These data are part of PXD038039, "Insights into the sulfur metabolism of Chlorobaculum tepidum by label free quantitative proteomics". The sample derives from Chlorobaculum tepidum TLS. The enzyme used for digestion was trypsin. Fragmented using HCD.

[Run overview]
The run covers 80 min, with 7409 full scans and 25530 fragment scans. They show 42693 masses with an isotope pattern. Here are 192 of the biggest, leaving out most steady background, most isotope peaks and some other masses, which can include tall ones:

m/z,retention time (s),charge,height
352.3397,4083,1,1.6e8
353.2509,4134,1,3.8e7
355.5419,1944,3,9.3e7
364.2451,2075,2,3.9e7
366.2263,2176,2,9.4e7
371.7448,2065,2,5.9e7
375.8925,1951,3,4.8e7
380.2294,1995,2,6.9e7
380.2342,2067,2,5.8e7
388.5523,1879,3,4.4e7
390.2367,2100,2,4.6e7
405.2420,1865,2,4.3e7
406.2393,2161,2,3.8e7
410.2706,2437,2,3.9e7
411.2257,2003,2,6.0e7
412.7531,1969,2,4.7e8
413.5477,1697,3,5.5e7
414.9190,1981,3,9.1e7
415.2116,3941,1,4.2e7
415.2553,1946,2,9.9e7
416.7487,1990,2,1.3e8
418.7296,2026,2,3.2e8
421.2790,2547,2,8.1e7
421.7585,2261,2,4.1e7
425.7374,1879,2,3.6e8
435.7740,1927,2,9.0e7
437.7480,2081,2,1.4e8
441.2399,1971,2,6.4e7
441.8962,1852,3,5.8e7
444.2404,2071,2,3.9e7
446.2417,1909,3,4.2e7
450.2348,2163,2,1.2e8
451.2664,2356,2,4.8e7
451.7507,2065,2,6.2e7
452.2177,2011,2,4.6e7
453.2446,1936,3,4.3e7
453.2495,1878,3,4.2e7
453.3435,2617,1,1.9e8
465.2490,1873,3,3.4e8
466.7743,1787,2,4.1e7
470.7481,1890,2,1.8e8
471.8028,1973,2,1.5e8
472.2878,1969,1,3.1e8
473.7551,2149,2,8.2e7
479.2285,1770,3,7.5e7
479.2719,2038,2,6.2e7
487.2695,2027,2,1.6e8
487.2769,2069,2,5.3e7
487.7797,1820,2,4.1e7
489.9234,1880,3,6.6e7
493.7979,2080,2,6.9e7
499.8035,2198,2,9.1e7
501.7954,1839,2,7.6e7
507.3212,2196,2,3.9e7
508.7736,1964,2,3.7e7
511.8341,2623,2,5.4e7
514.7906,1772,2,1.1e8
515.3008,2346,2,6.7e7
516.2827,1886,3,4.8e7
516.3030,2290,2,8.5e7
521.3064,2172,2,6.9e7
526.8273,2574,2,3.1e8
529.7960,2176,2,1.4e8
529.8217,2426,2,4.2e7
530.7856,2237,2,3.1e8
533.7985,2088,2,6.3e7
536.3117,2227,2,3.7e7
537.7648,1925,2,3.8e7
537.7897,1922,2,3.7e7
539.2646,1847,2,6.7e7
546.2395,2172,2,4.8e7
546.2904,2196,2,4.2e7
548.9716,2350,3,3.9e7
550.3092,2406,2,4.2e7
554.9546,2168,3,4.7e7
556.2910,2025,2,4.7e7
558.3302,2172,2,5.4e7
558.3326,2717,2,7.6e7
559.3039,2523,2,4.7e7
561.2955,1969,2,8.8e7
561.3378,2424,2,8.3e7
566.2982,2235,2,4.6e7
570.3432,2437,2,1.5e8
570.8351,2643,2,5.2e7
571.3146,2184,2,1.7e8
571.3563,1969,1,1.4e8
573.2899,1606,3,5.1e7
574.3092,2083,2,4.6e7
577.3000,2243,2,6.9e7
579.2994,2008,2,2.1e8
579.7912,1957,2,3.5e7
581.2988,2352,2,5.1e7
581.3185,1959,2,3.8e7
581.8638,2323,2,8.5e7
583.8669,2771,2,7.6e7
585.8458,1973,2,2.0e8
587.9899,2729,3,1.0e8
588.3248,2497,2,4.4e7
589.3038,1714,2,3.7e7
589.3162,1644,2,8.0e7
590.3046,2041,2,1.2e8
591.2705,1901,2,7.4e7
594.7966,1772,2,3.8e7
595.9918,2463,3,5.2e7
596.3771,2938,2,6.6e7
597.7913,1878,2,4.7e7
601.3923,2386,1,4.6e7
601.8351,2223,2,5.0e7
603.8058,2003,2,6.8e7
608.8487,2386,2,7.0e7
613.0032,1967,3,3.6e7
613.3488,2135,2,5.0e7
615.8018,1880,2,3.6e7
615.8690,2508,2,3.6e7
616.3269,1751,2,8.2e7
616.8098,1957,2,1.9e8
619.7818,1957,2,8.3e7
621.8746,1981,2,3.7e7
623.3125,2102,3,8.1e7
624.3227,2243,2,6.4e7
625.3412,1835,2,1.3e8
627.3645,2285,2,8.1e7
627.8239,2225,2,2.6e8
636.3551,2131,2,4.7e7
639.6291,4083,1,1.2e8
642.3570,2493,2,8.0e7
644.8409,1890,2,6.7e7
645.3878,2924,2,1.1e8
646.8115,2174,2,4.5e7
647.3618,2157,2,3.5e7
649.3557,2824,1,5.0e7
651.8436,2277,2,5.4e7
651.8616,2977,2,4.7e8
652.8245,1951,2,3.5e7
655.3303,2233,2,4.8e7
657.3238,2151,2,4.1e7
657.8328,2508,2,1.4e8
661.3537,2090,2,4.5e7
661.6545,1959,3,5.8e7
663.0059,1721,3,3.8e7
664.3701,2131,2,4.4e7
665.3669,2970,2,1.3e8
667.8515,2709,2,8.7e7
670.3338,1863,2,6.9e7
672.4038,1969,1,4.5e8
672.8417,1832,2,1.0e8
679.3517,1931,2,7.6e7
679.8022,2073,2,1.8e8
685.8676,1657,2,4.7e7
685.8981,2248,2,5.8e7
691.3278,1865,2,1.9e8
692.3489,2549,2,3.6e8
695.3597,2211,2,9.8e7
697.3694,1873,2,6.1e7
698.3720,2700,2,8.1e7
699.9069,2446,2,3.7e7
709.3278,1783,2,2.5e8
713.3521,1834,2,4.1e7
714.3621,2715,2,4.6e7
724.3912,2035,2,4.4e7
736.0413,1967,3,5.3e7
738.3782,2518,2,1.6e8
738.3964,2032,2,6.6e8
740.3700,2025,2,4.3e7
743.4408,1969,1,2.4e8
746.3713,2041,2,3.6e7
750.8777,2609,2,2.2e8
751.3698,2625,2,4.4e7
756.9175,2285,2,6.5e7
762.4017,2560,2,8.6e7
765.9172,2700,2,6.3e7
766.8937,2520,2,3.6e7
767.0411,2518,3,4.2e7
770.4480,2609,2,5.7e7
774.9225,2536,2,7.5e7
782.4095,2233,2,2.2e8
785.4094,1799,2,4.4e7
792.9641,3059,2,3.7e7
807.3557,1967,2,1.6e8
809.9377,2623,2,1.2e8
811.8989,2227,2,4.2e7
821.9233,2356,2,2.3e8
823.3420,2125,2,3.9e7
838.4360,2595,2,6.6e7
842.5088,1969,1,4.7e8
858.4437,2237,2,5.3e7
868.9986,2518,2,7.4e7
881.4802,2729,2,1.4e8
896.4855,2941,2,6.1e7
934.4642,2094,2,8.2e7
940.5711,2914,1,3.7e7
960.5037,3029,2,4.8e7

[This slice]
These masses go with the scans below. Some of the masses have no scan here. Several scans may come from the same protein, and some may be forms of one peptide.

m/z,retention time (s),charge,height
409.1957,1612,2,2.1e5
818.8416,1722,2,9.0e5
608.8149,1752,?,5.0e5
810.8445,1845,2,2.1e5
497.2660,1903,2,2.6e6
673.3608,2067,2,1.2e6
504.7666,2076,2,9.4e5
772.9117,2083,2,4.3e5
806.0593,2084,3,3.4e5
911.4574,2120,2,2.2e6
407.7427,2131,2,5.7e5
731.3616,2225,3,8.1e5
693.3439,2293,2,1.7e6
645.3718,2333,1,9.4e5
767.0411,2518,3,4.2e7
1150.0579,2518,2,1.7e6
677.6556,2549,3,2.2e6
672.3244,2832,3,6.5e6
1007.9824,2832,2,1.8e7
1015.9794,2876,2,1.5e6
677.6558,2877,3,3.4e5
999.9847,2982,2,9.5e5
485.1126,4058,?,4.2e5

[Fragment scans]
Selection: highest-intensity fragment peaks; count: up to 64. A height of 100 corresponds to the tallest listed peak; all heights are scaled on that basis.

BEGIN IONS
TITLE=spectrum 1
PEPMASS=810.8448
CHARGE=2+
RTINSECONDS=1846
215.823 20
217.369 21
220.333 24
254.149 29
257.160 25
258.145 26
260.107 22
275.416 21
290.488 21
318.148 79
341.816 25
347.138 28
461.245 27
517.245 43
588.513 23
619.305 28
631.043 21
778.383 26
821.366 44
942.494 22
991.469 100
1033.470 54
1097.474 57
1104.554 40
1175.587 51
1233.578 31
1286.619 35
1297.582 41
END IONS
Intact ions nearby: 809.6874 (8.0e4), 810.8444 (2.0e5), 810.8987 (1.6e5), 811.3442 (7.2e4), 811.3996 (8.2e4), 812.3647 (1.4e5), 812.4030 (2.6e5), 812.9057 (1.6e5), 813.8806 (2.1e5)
Peak identities: 461.25 y5, 260.11 b2 +MQ, 347.14 b3 +S, 517.25 b5 +LG, 778.38 y8-CH4SO, 1097.47 y11-CH4SO, 1297.58 y13-CH4SO
Best match: MQSLGM[Oxidation]DAYM[Oxidation]AGSAR
Confidence in the match: 90%
Runners-up: none
From: Dinitrogenase iron-molybdenum cofactor biosynthesis domain-containing protein (CT1276, Q8KCY1)

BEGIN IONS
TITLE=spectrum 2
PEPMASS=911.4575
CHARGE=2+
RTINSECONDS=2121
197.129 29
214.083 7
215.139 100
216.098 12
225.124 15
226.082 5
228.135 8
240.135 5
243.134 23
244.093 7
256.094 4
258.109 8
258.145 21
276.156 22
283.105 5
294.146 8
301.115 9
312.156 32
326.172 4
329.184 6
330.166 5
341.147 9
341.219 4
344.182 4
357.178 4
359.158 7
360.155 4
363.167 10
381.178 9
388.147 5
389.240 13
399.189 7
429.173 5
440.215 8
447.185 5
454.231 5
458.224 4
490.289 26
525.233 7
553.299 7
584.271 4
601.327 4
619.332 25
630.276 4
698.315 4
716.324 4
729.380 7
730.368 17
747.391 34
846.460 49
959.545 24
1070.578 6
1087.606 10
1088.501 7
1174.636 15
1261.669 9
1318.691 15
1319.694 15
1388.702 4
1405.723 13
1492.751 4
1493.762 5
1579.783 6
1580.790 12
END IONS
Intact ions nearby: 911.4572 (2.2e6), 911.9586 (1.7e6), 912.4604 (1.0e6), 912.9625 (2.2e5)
Peak identities: 276.16 y2 +EK, 389.24 y3 +I, 490.29 y4 +T, 619.33 y5 +E, 747.39 y6 +Q, 846.46 y7 +V, 959.55 y8 +I, 1087.61 y9 +Q, 1174.64 y10 +S, 1261.67 y11 +S, 1318.69 y12 +G, 1405.72 y13 +S, 1492.75 y14 +S, 1579.78 y15 +S, 243.13 b2 +EI, 330.17 b3 +S, 258.15 y2-H2O, 601.33 y5-H2O, 729.38 y6-H2O, 730.37 y6-NH3, 1070.58 y9-NH3, 1388.70 y13-NH3, 225.12 b2-H2O, 312.16 b3-H2O, 399.19 b4-H2O, 630.28 b7-H2O, 215.14 a2, 216.10 internal-SQ, 228.14 internal-VQ, 258.11 internal-QE, 326.17 internal-ETI-H2O, 329.18 internal-SQI, 341.15 internal-QET-H2O, 341.22 internal-QIV, 344.18 internal-ETI, 357.18 internal-VQE, 359.16 internal-QET, 360.16 internal-GSSQ, 458.22 internal-VQET, 1319.69 y12 13C, 1493.76 y14 13C
Best match: EISSSGSSQIVQETIEK
Confidence in the match: 99%
Runners-up: none
From: Chlorophyllide reductase subunit Z (bchZ, Q8KAN1)

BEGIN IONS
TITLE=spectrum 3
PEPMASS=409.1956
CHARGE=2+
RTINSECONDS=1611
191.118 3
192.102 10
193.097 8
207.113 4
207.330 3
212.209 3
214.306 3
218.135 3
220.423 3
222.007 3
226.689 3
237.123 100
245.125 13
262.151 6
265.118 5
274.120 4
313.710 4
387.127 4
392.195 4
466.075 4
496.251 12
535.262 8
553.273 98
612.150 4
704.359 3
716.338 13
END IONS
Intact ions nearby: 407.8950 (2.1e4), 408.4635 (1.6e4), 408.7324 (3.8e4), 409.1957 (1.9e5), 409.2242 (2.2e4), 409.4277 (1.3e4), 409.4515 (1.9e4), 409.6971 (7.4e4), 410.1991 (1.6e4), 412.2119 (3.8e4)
Peak identities: 262.15 y2 +SR, 496.25 y4 +SF, 553.27 y5 +G, 716.34 y6 +Y, 265.12 b2 +TY, 245.13 y2-NH3, 392.20 y3-NH3, 535.26 y5-H2O, 237.12 a2
Best match: TYGSFSR
Confidence in the match: 99%
Runners-up: none
From: Heat shock protein, HSP20 family (CT0644, Q8KEP2)

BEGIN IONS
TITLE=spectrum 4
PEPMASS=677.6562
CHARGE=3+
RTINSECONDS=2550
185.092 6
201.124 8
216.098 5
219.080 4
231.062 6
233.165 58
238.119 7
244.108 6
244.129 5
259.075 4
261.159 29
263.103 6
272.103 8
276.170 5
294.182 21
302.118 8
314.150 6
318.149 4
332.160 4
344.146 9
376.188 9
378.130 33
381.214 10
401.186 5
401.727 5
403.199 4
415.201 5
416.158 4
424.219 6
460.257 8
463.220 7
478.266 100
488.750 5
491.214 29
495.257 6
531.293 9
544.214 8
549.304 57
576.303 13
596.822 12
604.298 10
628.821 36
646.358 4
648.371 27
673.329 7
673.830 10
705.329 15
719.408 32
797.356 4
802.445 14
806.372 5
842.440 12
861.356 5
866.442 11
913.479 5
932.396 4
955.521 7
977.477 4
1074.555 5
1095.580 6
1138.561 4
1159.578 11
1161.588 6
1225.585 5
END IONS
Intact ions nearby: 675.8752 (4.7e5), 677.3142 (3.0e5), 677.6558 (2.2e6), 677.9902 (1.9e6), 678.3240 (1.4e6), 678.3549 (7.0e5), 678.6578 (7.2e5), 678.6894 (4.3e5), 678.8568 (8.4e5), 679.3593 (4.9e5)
Peak identities: 294.18 y2 +FK, 381.21 y3 +S, 478.27 y4 +P, 549.30 y5 +A, 648.37 y6 +V, 719.41 y7 +A, 866.44 y8 +M[Oxidation], 1138.56 y11 +GSQ, 1225.59 y12 +S, 261.16 b2 +LF, 376.19 b3 +D, 491.21 b4 +D, 604.30 b5 +I, 806.37 b6 +W[Oxidation], 276.17 y2-H2O, 460.26 y4-H2O, 531.29 y5-H2O, 802.45 y8-CH4SO, 977.48 y9-NH3, 488.75 y9-H2O^2, 1074.56 y11-CH4SO, 1161.59 y12-CH4SO, 705.33 y13-H2O^2, 233.17 a2, 463.22 a4, 576.30 a5, 185.09 internal-PS, 216.10 internal-SQ, 219.08 internal-M[Oxidation]A, 231.06 internal-DD, 263.10 internal-FD, 314.15 internal-PSF-H2O, 318.15 internal-M[Oxidation]AV, 332.16 internal-PSF, 344.15 internal-DDI, 378.13 internal-FDD, 403.20 internal-IW[Oxidation]S
Best match: LFDDIW[Oxidation]SGSQM[Oxidation]AVAPSFK
Confidence in the match: 75%
Runners-up: none
From: Heat shock protein, HSP20 family (CT0644, Q8KEP2), if the peptide is right

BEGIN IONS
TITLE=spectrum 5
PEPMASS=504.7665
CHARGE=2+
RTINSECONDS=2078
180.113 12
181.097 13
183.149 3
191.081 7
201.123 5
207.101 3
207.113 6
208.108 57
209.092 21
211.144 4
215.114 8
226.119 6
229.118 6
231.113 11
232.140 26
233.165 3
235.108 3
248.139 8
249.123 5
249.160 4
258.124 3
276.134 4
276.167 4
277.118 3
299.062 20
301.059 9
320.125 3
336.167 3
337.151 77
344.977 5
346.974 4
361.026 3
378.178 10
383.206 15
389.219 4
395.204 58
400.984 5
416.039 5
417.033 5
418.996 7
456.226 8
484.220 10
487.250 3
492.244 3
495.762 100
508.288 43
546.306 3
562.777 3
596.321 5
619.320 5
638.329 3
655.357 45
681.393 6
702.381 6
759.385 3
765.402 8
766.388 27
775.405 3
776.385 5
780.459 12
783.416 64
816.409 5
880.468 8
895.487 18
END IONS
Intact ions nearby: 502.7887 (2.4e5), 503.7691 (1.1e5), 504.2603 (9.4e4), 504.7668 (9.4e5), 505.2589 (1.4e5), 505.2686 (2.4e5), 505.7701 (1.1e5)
Peak identities: 232.14 y2 +GR, 395.20 y3 +Y, 508.29 y4 +L, 655.36 y5 +F, 783.42 y6 +Q, 880.47 y7 +P, 226.12 b2 +QP, 215.11 y2-NH3, 378.18 y3-NH3, 638.33 y5-NH3, 766.39 y6-NH3, 208.11 b2-H2O, 209.09 b2-NH3, 336.17 b3-H2O, 337.15 b3-NH3, 484.22 b4-NH3, 596.32 b5-H2O, 759.39 b6-H2O, 816.41 b7-H2O, 495.76 parent-H2O^2, 248.14 internal-QF-CO, 276.13 internal-QF, 389.22 internal-QFL
Best match: QPQFLYGR
Confidence in the match: 99%
Runners-up: none
From: Chlorophyllide reductase subunit Z (bchZ, Q8KAN1)

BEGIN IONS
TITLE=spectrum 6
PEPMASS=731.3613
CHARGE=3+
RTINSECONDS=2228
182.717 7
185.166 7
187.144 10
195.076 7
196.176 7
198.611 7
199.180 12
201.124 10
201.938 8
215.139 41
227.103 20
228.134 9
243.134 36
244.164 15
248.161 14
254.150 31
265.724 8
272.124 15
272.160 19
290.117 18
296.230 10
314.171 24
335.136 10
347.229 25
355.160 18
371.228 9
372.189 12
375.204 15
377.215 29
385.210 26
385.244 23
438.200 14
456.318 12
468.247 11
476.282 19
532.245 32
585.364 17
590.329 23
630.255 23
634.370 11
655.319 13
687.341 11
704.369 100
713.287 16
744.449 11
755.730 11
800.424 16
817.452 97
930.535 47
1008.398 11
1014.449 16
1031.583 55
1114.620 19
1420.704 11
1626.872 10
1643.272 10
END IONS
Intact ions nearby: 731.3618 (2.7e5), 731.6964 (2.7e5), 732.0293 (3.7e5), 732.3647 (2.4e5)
Peak identities: 377.22 y3 +TTR, 476.28 y4 +V, 590.33 y5 +N, 704.37 y6 +N, 817.45 y7 +L, 930.54 y8 +L, 1031.58 y9 +T, 243.13 b2 +LE, 314.17 b3 +A, 385.21 b4 +A, 532.25 b5 +M[Oxidation], 1014.45 b9, 687.34 y6-NH3, 800.42 y7-NH3, 1114.62 y10-CH4SO, 468.25 b5-CH4SO, 215.14 a2, 201.12 internal-VT, 227.10 internal-PE, 228.13 internal-LN, 272.12 internal-EAA, 290.12 internal-AAM[Oxidation], 355.16 internal-PEQ, 630.26 internal-PEQQM[Oxidation]
Best match: LEAAM[Oxidation]PEQQM[Oxidation]TLLNNVTTR
Confidence in the match: 99%
Runners-up: none
From: Uncharacterized RNA methyltransferase CT0009 (CT0009, Q8KGF9)

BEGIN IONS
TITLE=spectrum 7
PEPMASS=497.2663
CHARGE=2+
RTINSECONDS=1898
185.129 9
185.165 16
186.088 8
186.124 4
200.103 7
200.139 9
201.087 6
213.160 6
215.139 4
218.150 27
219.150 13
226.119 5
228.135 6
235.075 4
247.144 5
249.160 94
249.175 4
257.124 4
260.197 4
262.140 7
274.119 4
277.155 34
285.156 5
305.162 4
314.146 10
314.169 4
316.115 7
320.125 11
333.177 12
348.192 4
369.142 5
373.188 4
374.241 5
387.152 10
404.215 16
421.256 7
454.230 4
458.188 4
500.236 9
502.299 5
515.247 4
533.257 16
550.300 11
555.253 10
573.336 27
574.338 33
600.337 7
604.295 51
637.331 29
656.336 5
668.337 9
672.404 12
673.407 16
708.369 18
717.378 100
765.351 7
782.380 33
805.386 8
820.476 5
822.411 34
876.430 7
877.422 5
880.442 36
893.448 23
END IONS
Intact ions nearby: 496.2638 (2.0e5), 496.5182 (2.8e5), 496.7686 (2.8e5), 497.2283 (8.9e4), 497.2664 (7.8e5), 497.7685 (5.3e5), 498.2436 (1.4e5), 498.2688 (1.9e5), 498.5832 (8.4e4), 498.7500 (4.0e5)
Peak identities: 218.15 y2 +AK, 333.18 y3 +D, 404.22 y4 +A, 533.26 y5 +E, 604.30 y6 +A, 717.38 y7 +L, 880.44 y8 +Y, 277.16 b2 +IY, 200.14 y2-H2O, 515.25 y5-H2O, 249.16 a2, 185.13 internal-LA, 201.09 internal-AE, 314.17 internal-LAE, 316.12 internal-EAD, 348.19 internal-YLA, 387.15 internal-AEAD
Best match: IYLAEADAK
Confidence in the match: 99%
Runners-up: none
From: Chlorophyllide reductase subunit Z (bchZ, Q8KAN1)
Probable co-eluting peptide: GDFVAQNIK [z=2] - 260.20 y2, 320.13 b3, 374.24 y3, 502.30 y4, 573.34 y5, 672.40 y6

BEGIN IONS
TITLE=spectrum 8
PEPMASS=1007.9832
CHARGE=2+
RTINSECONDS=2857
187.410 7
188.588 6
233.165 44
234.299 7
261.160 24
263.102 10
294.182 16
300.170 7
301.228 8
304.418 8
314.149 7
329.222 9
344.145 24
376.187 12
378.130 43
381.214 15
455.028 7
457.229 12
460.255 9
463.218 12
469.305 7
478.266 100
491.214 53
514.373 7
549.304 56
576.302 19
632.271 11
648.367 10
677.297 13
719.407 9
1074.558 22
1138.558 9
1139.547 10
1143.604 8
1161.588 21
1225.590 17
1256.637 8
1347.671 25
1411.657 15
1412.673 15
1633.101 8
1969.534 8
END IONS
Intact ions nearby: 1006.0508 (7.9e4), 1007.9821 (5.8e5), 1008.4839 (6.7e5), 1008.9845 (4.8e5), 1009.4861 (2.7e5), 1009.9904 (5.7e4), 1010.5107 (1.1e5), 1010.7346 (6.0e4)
Peak identities: 294.18 y2 +FK, 381.21 y3 +S, 478.27 y4 +P, 549.30 y5 +A, 648.37 y6 +V, 719.41 y7 +A, 1138.56 y11, 1225.59 y12 +S, 1411.66 y13 +W, 261.16 b2 +LF, 376.19 b3 +D, 491.21 b4 +D, 460.26 y4-H2O, 1074.56 y11-CH4SO, 1161.59 y12-CH4SO, 1347.67 y13-CH4SO, 233.17 a2, 463.22 a4, 263.10 internal-FD, 300.17 internal-IW, 344.15 internal-DDI, 378.13 internal-FDD
Best match: LFDDIWSGSQM[Oxidation]AVAPSFK
Confidence in the match: 99%
Runners-up: none
From: Heat shock protein, HSP20 family (CT0644, Q8KEP2)

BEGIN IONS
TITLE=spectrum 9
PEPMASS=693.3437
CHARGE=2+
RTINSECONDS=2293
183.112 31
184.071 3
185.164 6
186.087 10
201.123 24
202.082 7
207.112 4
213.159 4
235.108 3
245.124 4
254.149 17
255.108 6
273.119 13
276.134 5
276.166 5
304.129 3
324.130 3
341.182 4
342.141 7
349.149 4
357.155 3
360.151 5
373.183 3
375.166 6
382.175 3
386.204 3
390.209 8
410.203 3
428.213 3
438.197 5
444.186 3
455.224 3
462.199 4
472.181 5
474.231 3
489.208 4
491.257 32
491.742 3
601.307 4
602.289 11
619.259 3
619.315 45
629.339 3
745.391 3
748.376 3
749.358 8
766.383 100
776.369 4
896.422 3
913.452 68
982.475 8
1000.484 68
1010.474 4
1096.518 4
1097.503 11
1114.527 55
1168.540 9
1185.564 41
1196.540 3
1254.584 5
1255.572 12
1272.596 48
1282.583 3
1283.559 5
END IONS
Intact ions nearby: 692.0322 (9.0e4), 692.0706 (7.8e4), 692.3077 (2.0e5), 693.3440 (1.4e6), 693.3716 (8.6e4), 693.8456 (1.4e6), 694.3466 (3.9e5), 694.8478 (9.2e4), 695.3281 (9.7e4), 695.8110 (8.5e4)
Peak identities: 276.17 y2 +TR, 390.21 y3 +N, 491.26 y4 +T, 619.32 y5 +Q, 766.38 y6 +F, 913.45 y7 +F, 1000.48 y8 +S, 1114.53 y9 +N, 1185.56 y10 +A, 1272.60 y11 +S, 201.12 b2 +IS, 386.20 b4 +AN, 373.18 y3-NH3, 474.23 y4-NH3, 601.31 y5-H2O, 748.38 y6-H2O, 896.42 y7-NH3, 982.48 y8-H2O, 491.74 y8-H2O^2, 1096.52 y9-H2O, 1097.50 y9-NH3, 1168.54 y10-NH3, 1254.58 y11-H2O, 1255.57 y11-NH3, 183.11 b2-H2O, 254.15 b3-H2O, 455.22 b5-H2O, 602.29 b6-H2O, 749.36 b7-H2O, 184.07 internal-NS-H2O, 186.09 internal-AN, 202.08 internal-NS, 207.11 internal-SF-CO, 235.11 internal-SF, 255.11 internal-SAN-H2O, 273.12 internal-SAN, 276.13 internal-FQ, 349.15 internal-NSF, 360.15 internal-SANS, 382.18 internal-SFF
Best match: ISANSFFQTNTR
Confidence in the match: 99%
Runners-up: none
From: Uncharacterized RNA methyltransferase CT0009 (CT0009, Q8KGF9)

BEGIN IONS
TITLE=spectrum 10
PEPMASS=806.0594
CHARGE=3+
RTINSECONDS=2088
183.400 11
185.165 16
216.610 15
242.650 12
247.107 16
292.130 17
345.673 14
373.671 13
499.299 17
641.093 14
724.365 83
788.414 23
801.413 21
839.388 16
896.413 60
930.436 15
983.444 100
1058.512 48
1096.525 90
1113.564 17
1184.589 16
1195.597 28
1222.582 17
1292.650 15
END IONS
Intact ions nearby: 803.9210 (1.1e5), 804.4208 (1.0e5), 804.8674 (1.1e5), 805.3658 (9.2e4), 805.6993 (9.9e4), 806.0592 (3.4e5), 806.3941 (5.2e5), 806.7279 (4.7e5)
Peak identities: 724.37 y6, 839.39 y7 +D, 896.41 y8 +G, 983.44 y9 +S, 1096.53 y10 +I, 1195.60 y11 +V, 801.41 b8, 1058.51 b10 +QE
Best match: KNTVATGEQEYVISGDGYVTER
Confidence in the match: 90%
Runners-up: none
From: Uncharacterized RNA methyltransferase CT0009 (CT0009, Q8KGF9)

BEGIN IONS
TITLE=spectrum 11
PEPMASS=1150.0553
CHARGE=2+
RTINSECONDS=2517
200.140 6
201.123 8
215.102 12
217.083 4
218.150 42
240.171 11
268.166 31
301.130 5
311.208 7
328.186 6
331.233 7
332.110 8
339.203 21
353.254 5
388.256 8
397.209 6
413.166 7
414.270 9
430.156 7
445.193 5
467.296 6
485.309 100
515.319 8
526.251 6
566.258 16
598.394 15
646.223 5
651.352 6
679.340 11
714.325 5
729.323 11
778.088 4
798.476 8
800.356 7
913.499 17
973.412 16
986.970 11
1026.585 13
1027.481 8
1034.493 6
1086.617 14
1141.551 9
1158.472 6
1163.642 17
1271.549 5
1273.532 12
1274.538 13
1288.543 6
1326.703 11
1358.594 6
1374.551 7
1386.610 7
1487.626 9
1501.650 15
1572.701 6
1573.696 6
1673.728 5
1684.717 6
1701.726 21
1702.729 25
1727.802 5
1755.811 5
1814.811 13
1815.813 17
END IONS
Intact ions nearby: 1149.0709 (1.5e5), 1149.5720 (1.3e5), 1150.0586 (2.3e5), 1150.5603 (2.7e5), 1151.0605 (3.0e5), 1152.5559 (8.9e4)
Peak identities: 218.15 y2 +AK, 331.23 y3 +I, 388.26 y4 +G, 485.31 y5 +P, 598.39 y6 +L, 798.48 y8 +AE, 913.50 y9 +D, 1026.59 y10 +L, 1163.64 y11 +H, 1326.70 y12 +Y, 215.10 b2 +VD, 328.19 b3 +I, 973.41 b9, 1273.53 b11 +YH, 1386.61 b12 +L, 1501.65 b13 +D, 1701.73 b15 +AE, 1814.81 b16 +L, 200.14 y2-H2O, 201.12 y2-NH3, 1034.49 y19-NH3^2, 397.21 b4-H2O, 526.25 b5-H2O, 1684.72 b15-NH3, 1673.73 a15, 1141.55 parent-NH3^2, 217.08 internal-SE, 268.17 internal-LPG, 301.13 internal-YH, 332.11 internal-SED, 339.20 internal-PGIA, 430.16 internal-DENA, 445.19 internal-DISE, 1274.54 b11 13C, 1702.73 b15 13C, 1815.81 b16 13C
Best match: VDISEDENAYHLDAELPGIAK
Confidence in the match: 99%
Runners-up: none
From: Heat shock protein, HSP20 family (CT0644, Q8KEP2)

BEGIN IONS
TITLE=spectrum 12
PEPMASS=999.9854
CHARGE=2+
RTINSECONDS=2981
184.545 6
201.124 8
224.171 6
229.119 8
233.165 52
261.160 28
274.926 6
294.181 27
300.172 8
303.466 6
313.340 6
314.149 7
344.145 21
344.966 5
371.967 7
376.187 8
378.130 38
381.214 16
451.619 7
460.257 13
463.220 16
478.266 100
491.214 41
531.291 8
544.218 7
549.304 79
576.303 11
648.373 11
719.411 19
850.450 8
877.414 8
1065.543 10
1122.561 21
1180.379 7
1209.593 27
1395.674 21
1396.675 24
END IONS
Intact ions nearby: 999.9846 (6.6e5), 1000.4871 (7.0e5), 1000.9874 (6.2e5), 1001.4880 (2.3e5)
Relative to scan 8, the neutral mass is about 16.00 Da lighter. The peaks in common include that scan's b3, b4, y2, y3, y4, y5, y6 and y7. Shifted by that mass: that scan's y11 to 1122.56, y12 to 1209.59, y13 to 1395.67.
Peak identities: 294.18 y2 +FK, 381.21 y3 +S, 478.27 y4 +P, 549.30 y5 +A, 648.37 y6 +V, 719.41 y7 +A, 850.45 y8 +M, 1065.54 y10 +SQ, 1122.56 y11 +G, 1209.59 y12 +S, 1395.67 y13 +W, 261.16 b2 +LF, 376.19 b3 +D, 491.21 b4 +D, 877.41 b7 +IWS, 460.26 y4-H2O, 531.29 y5-H2O, 233.17 a2, 463.22 a4, 201.12 internal-DI-CO, 229.12 internal-DI, 300.17 internal-IW, 344.15 internal-DDI, 378.13 internal-FDD, 1396.68 y13 13C
Best match: LFDDIWSGSQMAVAPSFK
Confidence in the match: 99%
Runners-up: none
From: Heat shock protein, HSP20 family (CT0644, Q8KEP2)

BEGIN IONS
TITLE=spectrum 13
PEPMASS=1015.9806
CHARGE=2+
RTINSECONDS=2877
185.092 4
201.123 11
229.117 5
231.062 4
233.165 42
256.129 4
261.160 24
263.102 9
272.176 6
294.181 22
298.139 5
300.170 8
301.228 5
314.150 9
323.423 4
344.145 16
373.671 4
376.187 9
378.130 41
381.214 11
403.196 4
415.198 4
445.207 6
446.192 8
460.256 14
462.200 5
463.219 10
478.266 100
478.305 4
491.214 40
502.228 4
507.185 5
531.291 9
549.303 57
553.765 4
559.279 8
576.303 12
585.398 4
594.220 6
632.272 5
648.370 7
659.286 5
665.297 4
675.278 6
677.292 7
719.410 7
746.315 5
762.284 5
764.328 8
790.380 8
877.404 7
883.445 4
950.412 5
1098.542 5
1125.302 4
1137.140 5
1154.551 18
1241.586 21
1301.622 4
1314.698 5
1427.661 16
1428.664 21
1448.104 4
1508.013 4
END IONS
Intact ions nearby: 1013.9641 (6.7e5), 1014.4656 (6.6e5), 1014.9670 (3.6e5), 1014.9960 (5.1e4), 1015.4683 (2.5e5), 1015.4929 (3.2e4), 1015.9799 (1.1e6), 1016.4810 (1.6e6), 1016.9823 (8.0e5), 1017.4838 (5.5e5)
Against scan 12, this peptide measures about 31.99 Da heavier. Recurring here: scan 12's b4, b7, y2, y3, y4, y5, y6 and y7. Moved by the same mass: that scan's y11 to 1154.55, y12 to 1241.59, y13 to 1427.66.
Peak identities: 294.18 y2 +FK, 381.21 y3 +S, 478.27 y4 +P, 549.30 y5 +A, 648.37 y6 +V, 719.41 y7 +A, 1154.55 y11, 1241.59 y12 +S, 1427.66 y13 +W, 261.16 b2 +LF, 376.19 b3 +D, 491.21 b4 +D, 790.38 b6 +IW, 877.40 b7 +S, 460.26 y4-H2O, 531.29 y5-H2O, 233.17 a2, 463.22 a4, 185.09 internal-PS, 201.12 internal-DI-CO, 229.12 internal-DI, 231.06 internal-DD, 256.13 internal-APS, 263.10 internal-FD, 272.18 internal-IW-CO, 300.17 internal-IW, 344.15 internal-DDI, 378.13 internal-FDD, 403.20 internal-APSF, 415.20 internal-DIW, 462.20 internal-QM[Dioxidation]AV, 502.23 internal-DIWS, 1428.66 y13 13C
Best match: LFDDIWSGSQM[Dioxidation]AVAPSFK
Confidence in the match: 90%
Runners-up: none
From: Heat shock protein, HSP20 family (CT0644, Q8KEP2)

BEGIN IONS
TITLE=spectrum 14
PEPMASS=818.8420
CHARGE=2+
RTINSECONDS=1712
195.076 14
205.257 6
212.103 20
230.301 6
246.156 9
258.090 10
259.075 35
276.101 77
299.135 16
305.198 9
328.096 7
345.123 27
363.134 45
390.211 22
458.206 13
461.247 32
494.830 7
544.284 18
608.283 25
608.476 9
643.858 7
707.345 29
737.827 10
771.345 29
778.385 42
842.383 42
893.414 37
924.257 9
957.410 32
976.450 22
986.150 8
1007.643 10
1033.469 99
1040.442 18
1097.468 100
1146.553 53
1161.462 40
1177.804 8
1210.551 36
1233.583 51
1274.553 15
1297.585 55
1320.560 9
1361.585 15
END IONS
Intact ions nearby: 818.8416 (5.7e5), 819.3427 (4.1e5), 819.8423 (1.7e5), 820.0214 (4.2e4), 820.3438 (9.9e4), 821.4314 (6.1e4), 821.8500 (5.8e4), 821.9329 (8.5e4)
Peak identities: 246.16 y2 +AR, 390.21 y4 +GS, 461.25 y5 +A, 1161.46 y11, 1274.55 y12 +L, 1361.59 y13 +S, 276.10 b2 +M[Oxidation]Q, 363.13 b3 +S, 212.10 b2-CH4SO, 258.09 b2-H2O, 259.08 b2-NH3, 299.14 b3-CH4SO, 345.12 b3-H2O, 458.21 b4-H2O
Best match: M[Oxidation]QSLGM[Dioxidation]DAYMAGSAR
Confidence in the match: 20%
Runners-up: M[Oxidation]QSLGMDAYM[Dioxidation]AGSAR [15%]
The doubt is over which residue is modified.
From: Dinitrogenase iron-molybdenum cofactor biosynthesis domain-containing protein (CT1276, Q8KCY1), if the peptide is right

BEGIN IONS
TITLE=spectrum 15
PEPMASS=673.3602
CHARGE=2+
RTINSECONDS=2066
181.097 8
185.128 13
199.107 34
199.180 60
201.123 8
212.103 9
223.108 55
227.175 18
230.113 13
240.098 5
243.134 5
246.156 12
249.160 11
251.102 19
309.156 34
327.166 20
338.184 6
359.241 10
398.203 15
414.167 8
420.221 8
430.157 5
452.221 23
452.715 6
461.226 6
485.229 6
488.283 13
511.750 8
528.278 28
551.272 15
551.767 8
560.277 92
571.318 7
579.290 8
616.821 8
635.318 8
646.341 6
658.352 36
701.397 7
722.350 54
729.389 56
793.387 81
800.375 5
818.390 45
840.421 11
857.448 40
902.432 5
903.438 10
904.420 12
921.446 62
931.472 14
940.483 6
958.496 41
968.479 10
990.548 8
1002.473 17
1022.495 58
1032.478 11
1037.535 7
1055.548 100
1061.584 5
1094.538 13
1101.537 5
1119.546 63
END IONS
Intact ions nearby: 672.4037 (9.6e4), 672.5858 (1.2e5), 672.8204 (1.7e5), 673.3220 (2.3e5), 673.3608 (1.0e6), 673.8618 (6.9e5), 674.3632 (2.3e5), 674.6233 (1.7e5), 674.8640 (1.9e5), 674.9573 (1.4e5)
Peak identities: 246.16 y2 +AR, 359.24 y3 +L, 488.28 y4 +E, 635.32 y5 +M[Oxidation], 722.35 y6 +S, 793.39 y7 +A, 921.45 y8 +Q, 461.23 y8^2, 1022.50 y9 +T, 511.75 y9^2, 1119.55 y10 +P, 560.28 y10^2, 616.82 y11^2 +L, 227.18 b2 +IL, 571.32 y5-CH4SO, 658.35 y6-CH4SO, 729.39 y7-CH4SO, 857.45 y8-CH4SO, 903.44 y8-H2O, 904.42 y8-NH3, 452.22 y8-H2O^2, 452.72 y8-NH3^2, 958.50 y9-CH4SO, 1055.55 y10-CH4SO, 1101.54 y10-H2O, 528.28 y10-CH4SO^2, 551.27 y10-H2O^2, 551.77 y10-NH3^2, 840.42 b8-H2O, 199.18 a2, 181.10 internal-PT-H2O, 185.13 internal-LA, 199.11 internal-PT, 212.10 internal-TQ-H2O, 230.11 internal-TQ, 243.13 internal-EL, 309.16 internal-PTQ-H2O, 327.17 internal-PTQ, 398.20 internal-PTQA
Best match: ILPTQASM[Oxidation]ELAR
Confidence in the match: 99%
Runners-up: none
From: Cobalt-precorrin-5B C(1)-methyltransferase (cbiDJ, Q8KFE3)

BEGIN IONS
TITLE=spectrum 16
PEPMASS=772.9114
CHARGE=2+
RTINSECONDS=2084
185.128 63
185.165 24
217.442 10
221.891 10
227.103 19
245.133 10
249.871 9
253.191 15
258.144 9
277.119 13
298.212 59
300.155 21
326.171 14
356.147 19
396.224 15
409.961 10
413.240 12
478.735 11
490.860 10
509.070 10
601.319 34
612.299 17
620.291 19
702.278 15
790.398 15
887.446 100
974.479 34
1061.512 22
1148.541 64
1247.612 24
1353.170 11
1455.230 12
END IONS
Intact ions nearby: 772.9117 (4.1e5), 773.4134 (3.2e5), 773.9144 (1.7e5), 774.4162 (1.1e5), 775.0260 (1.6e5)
Peak identities: 620.29 y5, 790.40 y7 +GL, 887.45 y8 +P, 974.48 y9 +S, 1061.51 y10 +S, 1148.54 y11 +S, 1247.61 y12 +V, 185.13 b2 +AI, 298.21 b3 +I, 258.14 y2-H2O, 478.74 y9-H2O^2, 396.22 internal-PGLQ, 612.30 internal-PGLQTD
Best match: AIIVSSSPGLQTDEK
Confidence in the match: 99%
Runners-up: none
From: Putative 2-succinyl-6-hydroxy-2,4-cyclohexadiene-1-carboxylate synthase (menH, Q8KBE3)

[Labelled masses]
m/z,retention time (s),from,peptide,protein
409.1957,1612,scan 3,TYGSFSR,"Heat shock protein, HSP20 family (Q8KEP2)"
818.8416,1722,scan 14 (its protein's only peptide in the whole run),M[Oxidation]QSLGM[Dioxidation]DAYMAGSAR (only a guess),"Dinitrogenase iron-molybdenum cofactor biosynthesis domain-containing protein (Q8KCY1), if the peptide is right (rests on one peptide)"
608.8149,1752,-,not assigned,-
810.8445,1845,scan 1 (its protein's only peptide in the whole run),MQSLGM[Oxidation]DAYM[Oxidation]AGSAR,Dinitrogenase iron-molybdenum cofactor biosynthesis domain-containing protein (Q8KCY1) (rests on one peptide)
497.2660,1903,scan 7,IYLAEADAK,bchZ
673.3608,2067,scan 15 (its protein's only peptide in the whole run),ILPTQASM[Oxidation]ELAR,cbiDJ (rests on one peptide)
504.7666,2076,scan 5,QPQFLYGR,bchZ
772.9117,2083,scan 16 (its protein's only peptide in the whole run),AIIVSSSPGLQTDEK,menH (rests on one peptide)
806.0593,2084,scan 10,KNTVATGEQEYVISGDGYVTER,CT0009
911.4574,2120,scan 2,EISSSGSSQIVQETIEK,bchZ
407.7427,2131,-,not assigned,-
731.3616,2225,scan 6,LEAAM[Oxidation]PEQQM[Oxidation]TLLNNVTTR,CT0009
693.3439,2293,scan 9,ISANSFFQTNTR,CT0009
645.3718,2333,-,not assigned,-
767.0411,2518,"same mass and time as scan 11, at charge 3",VDISEDENAYHLDAELPGIAK,"Heat shock protein, HSP20 family (Q8KEP2)"
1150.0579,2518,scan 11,VDISEDENAYHLDAELPGIAK,"Heat shock protein, HSP20 family (Q8KEP2)"
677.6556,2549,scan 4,LFDDIW[Oxidation]SGSQM[Oxidation]AVAPSFK (uncertain),"Heat shock protein, HSP20 family (Q8KEP2), if the peptide is right"
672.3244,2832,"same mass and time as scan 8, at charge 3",LFDDIWSGSQM[Oxidation]AVAPSFK,"Heat shock protein, HSP20 family (Q8KEP2)"
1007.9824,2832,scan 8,LFDDIWSGSQM[Oxidation]AVAPSFK,"Heat shock protein, HSP20 family (Q8KEP2)"
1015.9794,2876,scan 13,LFDDIWSGSQM[Dioxidation]AVAPSFK,"Heat shock protein, HSP20 family (Q8KEP2)"
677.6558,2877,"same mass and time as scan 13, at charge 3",LFDDIWSGSQM[Dioxidation]AVAPSFK,"Heat shock protein, HSP20 family (Q8KEP2)"
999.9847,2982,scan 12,LFDDIWSGSQMAVAPSFK,"Heat shock protein, HSP20 family (Q8KEP2)"
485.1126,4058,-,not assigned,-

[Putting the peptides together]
- Scans 2, 5 and 7: 3 peptides of Chlorophyllide reductase subunit Z (bchZ, Q8KAN1). These scans cover residues 67-83, 333-340 and 345-353 of its 468 residues.
- Scans 3, 8, 11, 12 and 13: 3 peptides of Heat shock protein, HSP20 family (CT0644, Q8KEP2). These scans cover residues 12-50 and 85-91 of its 132 residues. Scan 4 may belong here too.
- Scans 6, 9 and 10: 3 peptides of Uncharacterized RNA methyltransferase CT0009 (CT0009, Q8KGF9). These scans cover residues 257-297 and 305-316 of its 483 residues.